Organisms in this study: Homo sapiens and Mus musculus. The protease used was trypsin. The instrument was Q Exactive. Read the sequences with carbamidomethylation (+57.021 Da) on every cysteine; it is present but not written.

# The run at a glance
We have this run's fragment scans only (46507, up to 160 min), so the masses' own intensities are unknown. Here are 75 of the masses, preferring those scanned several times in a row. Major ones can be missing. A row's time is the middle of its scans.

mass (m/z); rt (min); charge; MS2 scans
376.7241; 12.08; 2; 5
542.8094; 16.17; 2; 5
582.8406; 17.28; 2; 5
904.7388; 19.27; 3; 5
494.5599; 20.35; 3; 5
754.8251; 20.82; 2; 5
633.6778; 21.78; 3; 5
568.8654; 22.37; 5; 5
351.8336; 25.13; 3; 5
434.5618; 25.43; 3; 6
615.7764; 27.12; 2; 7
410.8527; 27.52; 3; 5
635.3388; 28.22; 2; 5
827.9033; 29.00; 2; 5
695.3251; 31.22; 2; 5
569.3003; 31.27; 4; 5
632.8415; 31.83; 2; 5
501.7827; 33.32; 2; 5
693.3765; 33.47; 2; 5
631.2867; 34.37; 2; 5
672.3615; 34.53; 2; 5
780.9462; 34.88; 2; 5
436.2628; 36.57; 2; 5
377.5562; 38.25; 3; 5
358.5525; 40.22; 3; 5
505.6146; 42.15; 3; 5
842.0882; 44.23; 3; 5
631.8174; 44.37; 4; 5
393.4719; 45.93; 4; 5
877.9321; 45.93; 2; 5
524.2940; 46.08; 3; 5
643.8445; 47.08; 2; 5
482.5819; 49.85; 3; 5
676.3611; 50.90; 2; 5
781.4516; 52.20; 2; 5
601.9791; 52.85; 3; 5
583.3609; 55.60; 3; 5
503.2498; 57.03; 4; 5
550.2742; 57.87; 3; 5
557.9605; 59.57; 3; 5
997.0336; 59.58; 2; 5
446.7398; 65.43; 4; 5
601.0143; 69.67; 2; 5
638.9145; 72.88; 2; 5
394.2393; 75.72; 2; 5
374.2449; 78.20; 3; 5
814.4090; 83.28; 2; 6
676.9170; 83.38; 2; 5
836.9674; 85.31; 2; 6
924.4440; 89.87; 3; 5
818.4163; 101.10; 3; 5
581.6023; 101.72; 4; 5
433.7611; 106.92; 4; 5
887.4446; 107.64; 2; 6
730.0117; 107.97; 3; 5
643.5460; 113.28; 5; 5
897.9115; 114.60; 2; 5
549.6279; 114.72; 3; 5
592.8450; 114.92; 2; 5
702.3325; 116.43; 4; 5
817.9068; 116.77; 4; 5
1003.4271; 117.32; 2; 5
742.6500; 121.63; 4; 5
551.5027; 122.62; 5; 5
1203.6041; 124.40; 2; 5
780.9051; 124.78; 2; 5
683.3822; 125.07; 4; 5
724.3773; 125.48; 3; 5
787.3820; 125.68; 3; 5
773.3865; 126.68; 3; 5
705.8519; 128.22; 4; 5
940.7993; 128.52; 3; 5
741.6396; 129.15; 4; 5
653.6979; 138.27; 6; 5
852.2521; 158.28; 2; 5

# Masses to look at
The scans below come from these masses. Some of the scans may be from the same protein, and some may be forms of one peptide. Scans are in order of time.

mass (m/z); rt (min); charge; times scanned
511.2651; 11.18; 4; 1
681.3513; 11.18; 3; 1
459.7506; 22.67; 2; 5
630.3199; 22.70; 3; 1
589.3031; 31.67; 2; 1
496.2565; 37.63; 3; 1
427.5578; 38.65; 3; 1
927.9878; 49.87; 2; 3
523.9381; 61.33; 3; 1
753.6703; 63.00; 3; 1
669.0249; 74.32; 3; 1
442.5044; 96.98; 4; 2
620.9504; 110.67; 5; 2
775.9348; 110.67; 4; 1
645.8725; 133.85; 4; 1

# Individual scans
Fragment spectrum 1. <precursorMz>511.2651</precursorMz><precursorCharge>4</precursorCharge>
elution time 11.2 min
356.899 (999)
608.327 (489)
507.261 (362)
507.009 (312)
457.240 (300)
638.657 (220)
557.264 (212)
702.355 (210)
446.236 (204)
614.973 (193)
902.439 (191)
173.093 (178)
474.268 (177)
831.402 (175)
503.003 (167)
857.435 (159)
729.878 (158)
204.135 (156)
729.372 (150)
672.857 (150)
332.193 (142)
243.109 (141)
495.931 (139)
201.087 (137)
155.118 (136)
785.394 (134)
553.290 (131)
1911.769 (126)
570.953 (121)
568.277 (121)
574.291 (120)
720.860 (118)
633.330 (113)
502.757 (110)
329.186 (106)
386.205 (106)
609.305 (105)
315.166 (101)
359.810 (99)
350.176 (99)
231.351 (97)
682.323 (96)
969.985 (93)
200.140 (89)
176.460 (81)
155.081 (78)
Ions assigned: 173.093: int AE-CO, 200.140: b_2, 201.087: int AE, 204.135: y_2, 243.109: int QN, 315.166: y_3-NH3, 329.186: b_3, 332.193: y_3, 350.176: b_7²⁺, 386.205: b_4, 446.236: y_4, 457.240: b_5, 507.009: precursor-NH3⁴⁺, 507.261: y_10-NH3²⁺, 557.264: y_5-NH3, 568.277: b_6-NH3, 570.953: b_17³⁺, 574.291: y_5, 608.327: y_12²⁺, 614.973: y_18³⁺, 638.657: y_19³⁺, 682.323: b_7-NH3, 702.355: y_7, 720.860: y_14-NH3²⁺, 729.372: y_14²⁺, 729.878: y_14²⁺+i, 831.402: y_8, 857.435: y_17²⁺, 902.439: y_9
Leading candidate: KAEGAQNQGKKAEGAQNQGK
Chance of being right: 0.99

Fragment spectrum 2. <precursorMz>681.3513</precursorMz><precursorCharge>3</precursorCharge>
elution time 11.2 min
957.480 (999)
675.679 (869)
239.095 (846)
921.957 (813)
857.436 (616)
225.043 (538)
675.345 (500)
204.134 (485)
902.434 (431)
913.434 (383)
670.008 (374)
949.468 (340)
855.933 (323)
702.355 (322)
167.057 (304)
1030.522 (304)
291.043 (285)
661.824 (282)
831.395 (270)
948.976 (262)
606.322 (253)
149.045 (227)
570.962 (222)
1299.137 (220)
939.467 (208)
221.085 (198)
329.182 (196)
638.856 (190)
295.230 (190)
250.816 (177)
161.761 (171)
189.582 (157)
The same neutral mass as scan 1, at another charge and at about the same time. Shared peaks include scan 1's b_3, y_2, y_7, y_8, y_9 and y_17²⁺.
Ions assigned: 204.134: y_2, 329.182: b_3, 606.322: b_12²⁺, 675.345: precursor-H2O³⁺, 675.679: precursor-NH3³⁺, 702.355: y_7, 831.395: y_8, 855.933: b_17²⁺, 857.436: y_17²⁺, 902.434: y_9, 913.434: y_18-NH3²⁺, 921.957: y_18²⁺, 939.467: b_19-H2O²⁺, 957.480: y_19²⁺, 1030.522: y_10
Leading candidate: KAEGAQNQGKKAEGAQNQGK
Chance of being right: 0.90

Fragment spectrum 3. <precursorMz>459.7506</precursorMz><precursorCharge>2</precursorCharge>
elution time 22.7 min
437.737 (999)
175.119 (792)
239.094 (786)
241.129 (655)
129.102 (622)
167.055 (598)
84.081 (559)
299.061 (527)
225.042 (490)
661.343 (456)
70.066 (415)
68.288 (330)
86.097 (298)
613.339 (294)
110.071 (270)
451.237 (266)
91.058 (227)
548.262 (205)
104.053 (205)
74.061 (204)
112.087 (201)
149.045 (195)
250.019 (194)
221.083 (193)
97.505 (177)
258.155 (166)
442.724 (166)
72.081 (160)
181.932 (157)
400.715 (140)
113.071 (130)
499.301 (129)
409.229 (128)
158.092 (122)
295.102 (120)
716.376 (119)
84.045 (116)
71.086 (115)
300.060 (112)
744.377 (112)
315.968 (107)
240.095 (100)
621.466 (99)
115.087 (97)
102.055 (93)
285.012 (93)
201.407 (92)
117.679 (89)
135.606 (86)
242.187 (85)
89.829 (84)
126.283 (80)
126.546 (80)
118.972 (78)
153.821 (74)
Ions assigned: 74.061: a_1, 84.045: imm(Q-NH3), 86.097: imm(L/I), 104.053: imm(M), 112.087: imm(R-NH3), 158.092: y_1-NH3, 175.119: y_1, 241.129: b_2-NH3, 258.155: b_2, 400.715: y_6-NH3²⁺, 409.229: y_6²⁺, 451.237: precursor-NH3²⁺, 499.301: b_4, 548.262: y_4, 613.339: b_5, 661.343: y_5, 744.377: b_6
Leading candidate: TRIQNMR
Chance of being right: 0.99

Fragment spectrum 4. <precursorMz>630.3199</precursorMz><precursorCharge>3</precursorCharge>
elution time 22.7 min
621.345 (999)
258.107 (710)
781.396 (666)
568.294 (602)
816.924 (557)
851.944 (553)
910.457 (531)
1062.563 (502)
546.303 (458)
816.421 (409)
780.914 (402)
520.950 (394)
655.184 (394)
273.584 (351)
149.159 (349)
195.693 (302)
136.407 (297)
Ions assigned: 258.107: b_3, 546.303: y_5, 780.914: y_15²⁺, 816.421: y_16²⁺, 816.924: y_16²⁺+i, 851.944: y_17²⁺, 1062.563: y_10
Leading candidate: ADAAANQGKKTESASVQGR
Chance of being right: 0.90

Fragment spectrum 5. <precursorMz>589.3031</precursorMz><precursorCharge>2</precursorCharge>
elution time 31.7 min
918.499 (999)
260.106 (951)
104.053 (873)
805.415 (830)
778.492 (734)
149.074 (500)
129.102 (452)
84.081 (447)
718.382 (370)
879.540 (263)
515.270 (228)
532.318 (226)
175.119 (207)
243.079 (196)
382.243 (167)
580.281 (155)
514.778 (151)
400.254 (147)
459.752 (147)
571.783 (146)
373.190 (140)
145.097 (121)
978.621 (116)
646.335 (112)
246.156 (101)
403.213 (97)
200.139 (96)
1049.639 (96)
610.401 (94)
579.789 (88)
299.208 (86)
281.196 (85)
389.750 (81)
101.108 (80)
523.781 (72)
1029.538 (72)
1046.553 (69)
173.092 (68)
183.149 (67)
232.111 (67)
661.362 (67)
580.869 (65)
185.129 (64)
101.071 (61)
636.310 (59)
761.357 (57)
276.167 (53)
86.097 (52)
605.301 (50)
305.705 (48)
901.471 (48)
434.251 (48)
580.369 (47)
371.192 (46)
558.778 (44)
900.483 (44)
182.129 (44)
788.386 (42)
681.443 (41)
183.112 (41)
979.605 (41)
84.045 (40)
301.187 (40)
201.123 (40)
Ions assigned: 84.045: imm(E-H2O), 84.081: imm(K-NH3), 86.097: imm(L/I), 101.071: imm(Q), 101.108: imm(K), 104.053: imm(M), 175.119: y_1, 183.112: int LS-H2O, 200.139: int AK, 201.123: int LS, 232.111: a_2, 243.079: b_2-NH3, 260.106: b_2, 276.167: y_2, 301.187: int AKT, 373.190: b_3, 403.213: y_8²⁺, 459.752: y_9²⁺, 514.778: y_10-H2O²⁺, 515.270: y_10-NH3²⁺, 523.781: y_10²⁺, 532.318: y_5, 661.362: y_6, 718.382: y_7, 788.386: y_8-NH3, 805.415: y_8, 900.483: y_9-H2O, 901.471: y_9-NH3, 918.499: y_9, 1029.538: y_10-NH3, 1046.553: y_10
Leading candidate: MQLSGEGAKTR
Chance of being right: 0.99

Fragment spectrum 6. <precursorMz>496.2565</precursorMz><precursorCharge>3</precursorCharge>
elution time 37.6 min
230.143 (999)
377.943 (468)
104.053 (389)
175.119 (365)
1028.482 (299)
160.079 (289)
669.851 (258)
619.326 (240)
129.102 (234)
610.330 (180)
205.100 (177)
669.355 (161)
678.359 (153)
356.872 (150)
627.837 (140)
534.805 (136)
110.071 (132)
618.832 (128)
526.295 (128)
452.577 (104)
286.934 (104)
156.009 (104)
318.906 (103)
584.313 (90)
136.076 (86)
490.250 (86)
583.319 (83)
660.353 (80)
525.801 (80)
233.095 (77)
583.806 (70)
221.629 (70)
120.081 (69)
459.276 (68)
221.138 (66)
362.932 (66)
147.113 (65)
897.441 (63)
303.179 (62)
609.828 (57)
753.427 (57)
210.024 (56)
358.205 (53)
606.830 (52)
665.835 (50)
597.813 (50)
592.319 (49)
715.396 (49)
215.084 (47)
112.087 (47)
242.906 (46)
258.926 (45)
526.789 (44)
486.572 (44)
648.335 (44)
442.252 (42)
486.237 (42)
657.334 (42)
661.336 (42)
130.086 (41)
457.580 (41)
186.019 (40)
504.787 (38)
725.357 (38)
Ions assigned: 104.053: imm(M), 112.087: imm(R-NH3), 175.119: y_1, 205.100: a_2, 215.084: b_2-H2O, 221.629: y_3-NH3²⁺, 230.143: y_3²⁺, 233.095: b_2, 442.252: y_3-NH3, 452.577: y_12³⁺, 459.276: y_3, 490.250: precursor-H2O³⁺, 525.801: y_9-H2O²⁺, 526.295: y_9-NH3²⁺, 534.805: y_9²⁺, 583.806: y_10-NH3²⁺, 584.313: y_10-NH3²⁺+i, 592.319: y_10²⁺, 618.832: y_11-H2O²⁺, 619.326: y_11-NH3²⁺, 627.837: y_11²⁺, 669.355: y_12-H2O²⁺, 669.851: y_12-NH3²⁺, 678.359: y_12²⁺, 1028.482: b_10
Leading candidate: MTADGRLPADQRR
Chance of being right: 0.99

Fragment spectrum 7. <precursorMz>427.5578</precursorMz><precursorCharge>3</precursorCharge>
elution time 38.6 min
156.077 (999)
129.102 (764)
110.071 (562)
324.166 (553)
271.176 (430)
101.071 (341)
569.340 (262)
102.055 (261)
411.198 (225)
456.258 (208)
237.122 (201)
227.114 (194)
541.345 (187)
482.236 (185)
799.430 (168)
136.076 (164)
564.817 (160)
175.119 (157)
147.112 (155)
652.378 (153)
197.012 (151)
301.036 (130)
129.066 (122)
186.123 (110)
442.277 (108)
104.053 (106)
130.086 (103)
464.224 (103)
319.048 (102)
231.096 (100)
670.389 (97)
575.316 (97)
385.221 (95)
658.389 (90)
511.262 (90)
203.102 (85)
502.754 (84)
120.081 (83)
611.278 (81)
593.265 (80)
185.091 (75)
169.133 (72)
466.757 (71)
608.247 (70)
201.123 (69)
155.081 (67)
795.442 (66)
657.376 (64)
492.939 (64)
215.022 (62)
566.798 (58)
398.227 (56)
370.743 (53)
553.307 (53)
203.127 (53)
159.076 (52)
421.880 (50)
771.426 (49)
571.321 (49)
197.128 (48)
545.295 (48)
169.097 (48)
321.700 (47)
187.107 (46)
Ions assigned: 102.055: imm(E), 110.071: imm(H), 156.077: y_1, 159.076: int AS, 169.097: int PA, 185.091: int SP, 201.123: a_2, 203.102: int TE-CO, 227.114: y_2, 231.096: int TE, 324.166: y_3, 385.221: b_3, 411.198: y_4, 421.880: precursor-NH3³⁺, 442.277: int RAIT, 456.258: b_4, 464.224: y_5-H2O, 482.236: y_5, 541.345: a_5, 569.340: b_5, 593.265: y_6-H2O, 611.278: y_6, 652.378: b_6-H2O, 670.389: b_6, 799.430: b_7
Leading candidate: VERAITEASPAH
Chance of being right: 0.99

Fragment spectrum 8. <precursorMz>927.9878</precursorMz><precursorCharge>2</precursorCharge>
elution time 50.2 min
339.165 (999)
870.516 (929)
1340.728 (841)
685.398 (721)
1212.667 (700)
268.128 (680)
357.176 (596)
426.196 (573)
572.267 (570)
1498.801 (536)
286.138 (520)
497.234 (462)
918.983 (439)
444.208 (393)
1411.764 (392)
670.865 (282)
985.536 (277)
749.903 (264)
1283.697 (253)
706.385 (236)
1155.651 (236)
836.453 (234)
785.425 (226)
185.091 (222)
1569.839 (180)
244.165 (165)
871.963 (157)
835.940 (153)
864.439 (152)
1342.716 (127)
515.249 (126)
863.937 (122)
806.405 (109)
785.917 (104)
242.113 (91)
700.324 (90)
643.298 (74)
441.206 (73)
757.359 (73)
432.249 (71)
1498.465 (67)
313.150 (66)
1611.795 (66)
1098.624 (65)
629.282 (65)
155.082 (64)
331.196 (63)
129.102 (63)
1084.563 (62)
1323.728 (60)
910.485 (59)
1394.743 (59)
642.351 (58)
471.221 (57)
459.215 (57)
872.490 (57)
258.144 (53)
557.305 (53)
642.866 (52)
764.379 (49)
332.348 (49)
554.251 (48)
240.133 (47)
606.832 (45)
Ions assigned: 129.102: y_1-H2O, 185.091: b_2, 244.165: y_2, 258.144: a_3, 268.128: b_3-H2O, 286.138: b_3, 331.196: y_3, 339.165: b_4-H2O, 357.176: b_4, 426.196: b_5-H2O, 432.249: y_4, 444.208: b_5, 497.234: b_6-H2O, 515.249: b_6, 554.251: b_7-H2O, 572.267: b_7, 606.832: y_12²⁺, 642.351: y_13²⁺, 643.298: b_8, 670.865: y_14²⁺, 685.398: y_6, 700.324: b_9, 706.385: y_15²⁺, 749.903: y_16²⁺, 757.359: b_10, 785.425: y_17²⁺, 806.405: b_18²⁺, 835.940: y_18²⁺, 870.516: y_8, 918.983: precursor-H2O²⁺, 985.536: y_9, 1098.624: y_10, 1155.651: y_11, 1212.667: y_12, 1283.697: y_13, 1340.728: y_14, 1394.743: y_15-NH3, 1411.764: y_15, 1498.801: y_16, 1569.839: y_17, 1611.795: b_18
Leading candidate: (+42.01)-AATASAGAGGIDGKPRTSPK
Chance of being right: 0.99

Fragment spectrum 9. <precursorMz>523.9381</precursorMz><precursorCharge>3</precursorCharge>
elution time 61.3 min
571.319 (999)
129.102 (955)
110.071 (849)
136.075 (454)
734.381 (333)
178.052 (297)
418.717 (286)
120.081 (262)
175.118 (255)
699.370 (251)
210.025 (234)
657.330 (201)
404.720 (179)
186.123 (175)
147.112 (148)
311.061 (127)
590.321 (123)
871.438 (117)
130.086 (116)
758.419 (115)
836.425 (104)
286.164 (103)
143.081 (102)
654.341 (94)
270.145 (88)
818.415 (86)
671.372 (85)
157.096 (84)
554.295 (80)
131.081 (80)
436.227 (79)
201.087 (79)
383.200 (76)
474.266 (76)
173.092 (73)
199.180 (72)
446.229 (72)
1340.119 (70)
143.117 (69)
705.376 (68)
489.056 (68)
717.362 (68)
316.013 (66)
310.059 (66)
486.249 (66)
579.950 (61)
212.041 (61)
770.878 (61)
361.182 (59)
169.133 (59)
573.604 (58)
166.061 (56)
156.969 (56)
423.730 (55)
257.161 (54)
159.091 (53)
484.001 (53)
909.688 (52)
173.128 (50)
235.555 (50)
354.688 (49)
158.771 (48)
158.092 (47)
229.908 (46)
Ions assigned: 110.071: imm(H), 120.081: b_3-H2O²⁺, 136.075: imm(Y), 158.092: y_1-NH3, 173.092: int AE-CO, 175.118: y_1, 186.123: int GK, 201.087: int AE, 257.161: b_3, 286.164: y_5²⁺, 361.182: y_3, 418.717: b_8²⁺, 436.227: y_7²⁺, 474.266: y_4, 554.295: y_5-NH3, 571.319: y_5, 657.330: y_11²⁺, 671.372: a_7, 699.370: b_7, 717.362: y_6-NH3, 734.381: y_6, 818.415: b_8-H2O, 836.425: b_8, 871.438: y_7
Leading candidate: AGKAEELHYPLGER
Chance of being right: 0.99

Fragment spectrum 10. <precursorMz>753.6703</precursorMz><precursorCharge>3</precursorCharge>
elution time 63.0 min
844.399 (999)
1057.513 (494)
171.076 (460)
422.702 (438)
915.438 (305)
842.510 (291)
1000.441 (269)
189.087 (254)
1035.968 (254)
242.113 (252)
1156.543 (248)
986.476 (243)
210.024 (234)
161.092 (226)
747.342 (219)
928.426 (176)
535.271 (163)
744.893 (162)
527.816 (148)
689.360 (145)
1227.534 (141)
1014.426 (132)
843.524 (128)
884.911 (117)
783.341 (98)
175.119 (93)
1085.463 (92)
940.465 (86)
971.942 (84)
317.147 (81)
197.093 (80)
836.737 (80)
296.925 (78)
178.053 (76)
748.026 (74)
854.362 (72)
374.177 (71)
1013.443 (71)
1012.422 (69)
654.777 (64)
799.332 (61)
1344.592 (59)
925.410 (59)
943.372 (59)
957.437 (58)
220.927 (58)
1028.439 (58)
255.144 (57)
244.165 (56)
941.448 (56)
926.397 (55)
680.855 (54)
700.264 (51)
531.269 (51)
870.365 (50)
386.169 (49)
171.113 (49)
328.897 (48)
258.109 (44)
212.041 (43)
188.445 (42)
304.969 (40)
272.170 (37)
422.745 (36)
Ions assigned: 161.092: a_2, 171.076: b_2-H2O, 171.113: int VA, 175.119: y_1, 189.087: b_2, 242.113: b_3-H2O, 317.147: b_4, 374.177: y_6²⁺, 386.169: b_5-H2O, 422.702: y_7²⁺, 535.271: y_4, 747.342: y_6, 844.399: y_7, 884.911: y_17²⁺, 915.438: y_8, 928.426: y_18²⁺, 971.942: y_19²⁺, 986.476: y_9, 1000.441: y_20²⁺, 1035.968: y_21²⁺, 1057.513: y_10, 1344.592: b_15
Leading candidate: STAGSSGSDESHVAAAPPDICSR
Chance of being right: 0.99

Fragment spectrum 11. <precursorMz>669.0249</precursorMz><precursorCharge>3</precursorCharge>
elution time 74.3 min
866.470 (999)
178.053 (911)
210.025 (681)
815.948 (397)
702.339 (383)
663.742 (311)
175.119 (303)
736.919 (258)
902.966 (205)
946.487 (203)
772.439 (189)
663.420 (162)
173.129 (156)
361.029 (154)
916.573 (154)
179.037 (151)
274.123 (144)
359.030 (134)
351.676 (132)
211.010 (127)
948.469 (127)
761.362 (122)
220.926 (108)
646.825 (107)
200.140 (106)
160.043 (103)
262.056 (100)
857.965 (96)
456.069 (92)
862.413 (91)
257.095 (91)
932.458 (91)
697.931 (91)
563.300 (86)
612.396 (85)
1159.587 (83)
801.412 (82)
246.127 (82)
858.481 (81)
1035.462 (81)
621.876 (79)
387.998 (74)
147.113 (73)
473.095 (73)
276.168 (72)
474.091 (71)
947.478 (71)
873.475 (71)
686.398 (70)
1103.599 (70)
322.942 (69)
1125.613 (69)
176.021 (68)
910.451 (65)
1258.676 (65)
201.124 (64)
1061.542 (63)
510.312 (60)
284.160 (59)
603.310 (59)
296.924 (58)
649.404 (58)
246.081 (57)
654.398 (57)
Ions assigned: 175.119: y_1, 200.140: b_2, 276.168: y_2, 351.676: y_6²⁺, 702.339: y_6, 801.412: y_7, 902.966: y_16²⁺, 932.458: y_8, 1159.587: y_10
Leading candidate: AKPGTYKVQVMVPEAETR via the M+1 peak
Chance of being right: 0.90

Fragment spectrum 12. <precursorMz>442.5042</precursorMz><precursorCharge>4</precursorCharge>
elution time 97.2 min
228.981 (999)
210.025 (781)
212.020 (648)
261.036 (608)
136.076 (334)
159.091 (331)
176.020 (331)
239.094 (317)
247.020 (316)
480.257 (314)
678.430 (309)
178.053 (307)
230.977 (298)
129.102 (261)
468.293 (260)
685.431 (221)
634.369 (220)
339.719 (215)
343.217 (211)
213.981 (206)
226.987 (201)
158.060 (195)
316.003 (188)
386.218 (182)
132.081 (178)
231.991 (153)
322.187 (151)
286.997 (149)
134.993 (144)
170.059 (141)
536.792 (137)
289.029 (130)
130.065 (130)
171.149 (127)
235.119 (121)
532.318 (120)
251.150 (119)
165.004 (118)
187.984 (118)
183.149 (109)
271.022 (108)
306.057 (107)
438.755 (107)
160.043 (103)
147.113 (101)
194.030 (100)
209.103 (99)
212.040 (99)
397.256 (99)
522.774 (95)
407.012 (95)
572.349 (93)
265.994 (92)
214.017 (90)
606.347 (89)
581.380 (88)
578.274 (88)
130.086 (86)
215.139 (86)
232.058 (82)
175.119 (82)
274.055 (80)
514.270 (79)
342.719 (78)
Ions assigned: 129.102: y_1-H2O, 130.086: y_1-NH3, 147.113: y_1, 159.091: imm(W), 339.719: y_6²⁺, 397.256: y_3, 468.293: y_4, 581.380: y_5, 678.430: y_6
Leading candidate: WAGKKFEEIPIAHIK
Chance of being right: 0.90

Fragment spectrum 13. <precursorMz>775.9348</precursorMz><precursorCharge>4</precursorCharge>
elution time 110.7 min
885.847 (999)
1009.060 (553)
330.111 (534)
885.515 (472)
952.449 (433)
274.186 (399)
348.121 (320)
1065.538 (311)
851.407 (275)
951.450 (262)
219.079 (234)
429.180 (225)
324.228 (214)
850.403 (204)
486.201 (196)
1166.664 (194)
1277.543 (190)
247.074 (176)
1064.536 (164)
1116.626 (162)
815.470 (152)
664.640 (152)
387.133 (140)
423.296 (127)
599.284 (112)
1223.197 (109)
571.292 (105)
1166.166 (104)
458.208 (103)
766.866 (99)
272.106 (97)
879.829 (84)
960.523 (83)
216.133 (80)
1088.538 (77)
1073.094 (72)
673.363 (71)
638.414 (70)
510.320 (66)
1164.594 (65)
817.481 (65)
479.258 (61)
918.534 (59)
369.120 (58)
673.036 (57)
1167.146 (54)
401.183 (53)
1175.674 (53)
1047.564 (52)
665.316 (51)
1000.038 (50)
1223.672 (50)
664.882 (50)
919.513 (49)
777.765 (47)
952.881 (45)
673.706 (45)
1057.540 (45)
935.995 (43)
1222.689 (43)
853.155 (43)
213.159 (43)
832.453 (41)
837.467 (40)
Ions assigned: 219.079: a_2, 247.074: b_2, 324.228: int PIL, 330.111: b_3-H2O, 348.121: b_3, 423.296: int VPIL, 429.180: b_4-H2O, 479.258: y_4, 673.036: y_18³⁺, 777.765: y_21³⁺, 815.470: y_22³⁺, 817.481: y_7, 853.155: y_23³⁺, 885.515: y_24³⁺, 885.847: y_24³⁺+i, 918.534: y_25³⁺, 960.523: y_17²⁺, 1000.038: y_18-H2O²⁺, 1009.060: y_18²⁺, 1047.564: y_9, 1073.094: y_19²⁺, 1116.626: y_20²⁺, 1166.166: y_21²⁺, 1166.664: y_21²⁺+i, 1175.674: y_10, 1222.689: y_22²⁺, 1223.197: y_22²⁺+i
Leading candidate: DMTVPILVSKPPVFTGKDKTEPIKGFQK
Chance of being right: 0.98

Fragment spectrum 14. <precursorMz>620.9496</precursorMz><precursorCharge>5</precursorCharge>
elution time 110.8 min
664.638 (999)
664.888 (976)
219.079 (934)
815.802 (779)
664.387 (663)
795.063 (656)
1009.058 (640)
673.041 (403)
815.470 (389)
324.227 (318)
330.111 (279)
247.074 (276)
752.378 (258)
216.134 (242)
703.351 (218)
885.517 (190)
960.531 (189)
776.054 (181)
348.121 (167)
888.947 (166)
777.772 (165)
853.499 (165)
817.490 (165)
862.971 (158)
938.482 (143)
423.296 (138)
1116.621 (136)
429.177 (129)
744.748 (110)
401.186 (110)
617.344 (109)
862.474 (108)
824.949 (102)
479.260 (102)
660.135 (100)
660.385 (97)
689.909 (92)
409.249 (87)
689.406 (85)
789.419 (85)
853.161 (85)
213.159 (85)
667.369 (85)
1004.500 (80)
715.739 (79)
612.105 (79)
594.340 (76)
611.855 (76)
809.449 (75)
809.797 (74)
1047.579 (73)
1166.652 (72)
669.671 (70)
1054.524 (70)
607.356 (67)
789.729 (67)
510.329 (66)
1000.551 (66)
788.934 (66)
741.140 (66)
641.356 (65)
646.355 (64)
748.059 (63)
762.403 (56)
The same neutral mass as scan 13, in a different charge state and at about the same time. The peaks in common include that scan's y_17²⁺, y_18²⁺, y_18³⁺, y_20²⁺, y_21³⁺, y_22³⁺, y_23³⁺ and y_24³⁺.
Ions assigned: 219.079: a_2, 247.074: b_2, 324.227: int PIL, 330.111: b_3-H2O, 348.121: b_3, 409.249: y_7²⁺, 423.296: int VPIL, 429.177: b_4-H2O, 479.260: y_4, 510.329: int PILVS, 607.356: y_5, 617.344: precursor-H2O⁵⁺, 673.041: y_18³⁺, 715.739: y_19³⁺, 744.748: y_20³⁺, 777.772: y_21³⁺, 788.934: y_14²⁺, 815.470: y_22³⁺, 815.802: y_22³⁺+i, 817.490: y_7, 853.161: y_23³⁺, 853.499: y_23³⁺+i, 862.474: y_15²⁺, 862.971: y_15²⁺+i, 885.517: y_24³⁺, 960.531: y_17²⁺, 1000.551: y_18-NH3²⁺, 1009.058: y_18²⁺, 1047.579: y_9, 1116.621: y_20²⁺
Leading candidate: DMTVPILVSKPPVFTGKDKTEPIKGFQK
Chance of being right: 0.99

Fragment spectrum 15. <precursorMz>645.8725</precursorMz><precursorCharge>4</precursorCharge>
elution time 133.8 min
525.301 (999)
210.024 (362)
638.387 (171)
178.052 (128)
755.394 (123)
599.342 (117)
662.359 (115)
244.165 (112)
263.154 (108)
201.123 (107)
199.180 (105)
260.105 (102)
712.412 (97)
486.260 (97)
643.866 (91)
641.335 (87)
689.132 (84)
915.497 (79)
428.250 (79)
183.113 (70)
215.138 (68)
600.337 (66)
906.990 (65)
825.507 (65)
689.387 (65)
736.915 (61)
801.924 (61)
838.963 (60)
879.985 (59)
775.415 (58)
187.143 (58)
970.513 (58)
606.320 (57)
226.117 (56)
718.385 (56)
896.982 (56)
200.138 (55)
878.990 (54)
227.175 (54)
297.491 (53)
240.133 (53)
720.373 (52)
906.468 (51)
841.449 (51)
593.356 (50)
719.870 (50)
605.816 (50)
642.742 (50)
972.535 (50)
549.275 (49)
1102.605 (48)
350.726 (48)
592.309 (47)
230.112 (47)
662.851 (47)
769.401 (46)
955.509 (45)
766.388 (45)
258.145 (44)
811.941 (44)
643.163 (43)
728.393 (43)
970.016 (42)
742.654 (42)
Ions assigned: 199.180: a_2, 227.175: b_2, 230.112: int TGA, 244.165: y_2, 263.154: y_5²⁺, 428.250: y_4, 525.301: y_5, 599.342: b_5, 638.387: y_6, 712.412: b_6, 736.915: b_12²⁺, 825.507: b_7, 879.985: b_15²⁺, 906.990: b_16-NH3²⁺, 915.497: b_16²⁺, 1102.605: b_9
Leading candidate: ILKEDILNYLEKQTGAILPPSPK
Chance of being right: 0.99

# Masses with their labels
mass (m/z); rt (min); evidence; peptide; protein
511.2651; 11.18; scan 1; KAEGAQNQGKKAEGAQNQGK; RRBP1
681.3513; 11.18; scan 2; KAEGAQNQGKKAEGAQNQGK; RRBP1
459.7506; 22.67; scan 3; TRIQNMR; SLC25A11
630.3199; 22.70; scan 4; ADAAANQGKKTESASVQGR; RRBP1
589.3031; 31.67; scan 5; MQLSGEGAKTR; SLC25A11
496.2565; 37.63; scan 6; MTADGRLPADQRR; SLC25A11
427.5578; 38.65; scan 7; VERAITEASPAH; PTGES2
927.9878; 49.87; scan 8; (+42.01)-AATASAGAGGIDGKPRTSPK; SLC25A11
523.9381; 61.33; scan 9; AGKAEELHYPLGER; RCN2
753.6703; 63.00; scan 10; STAGSSGSDESHVAAAPPDICSR; MMADHC
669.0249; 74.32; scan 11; AKPGTYKVQVMVPEAETR via the M+1 peak; NOMO1 (or a close relative)
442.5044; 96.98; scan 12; WAGKKFEEIPIAHIK; MRPS11
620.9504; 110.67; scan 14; DMTVPILVSKPPVFTGKDKTEPIKGFQK; DBT
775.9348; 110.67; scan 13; DMTVPILVSKPPVFTGKDKTEPIKGFQK; DBT
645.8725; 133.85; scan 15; ILKEDILNYLEKQTGAILPPSPK; DBT

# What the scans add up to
- Scans 1, 2 and 4: 2 peptides of Ribosome-binding protein 1 (RRBP1, Q9P2E9). These scans cover residues 331-350 and 590-608 of its 1410 residues.
- Scans 3, 5, 6 and 8: 4 peptides of Mitochondrial 2-oxoglutarate/malate carrier protein (SLC25A11, Q02978). These scans cover residues 2-21, 49-59, 147-159 and 245-251 of its 314 residues.
- Scans 13, 14 and 15: 2 peptides of Lipoamide acyltransferase component of branched-chain alpha-keto acid dehydrogenase complex, mitochondrial (DBT, P11182). These scans cover residues 200-222 and 234-261 of its 482 residues.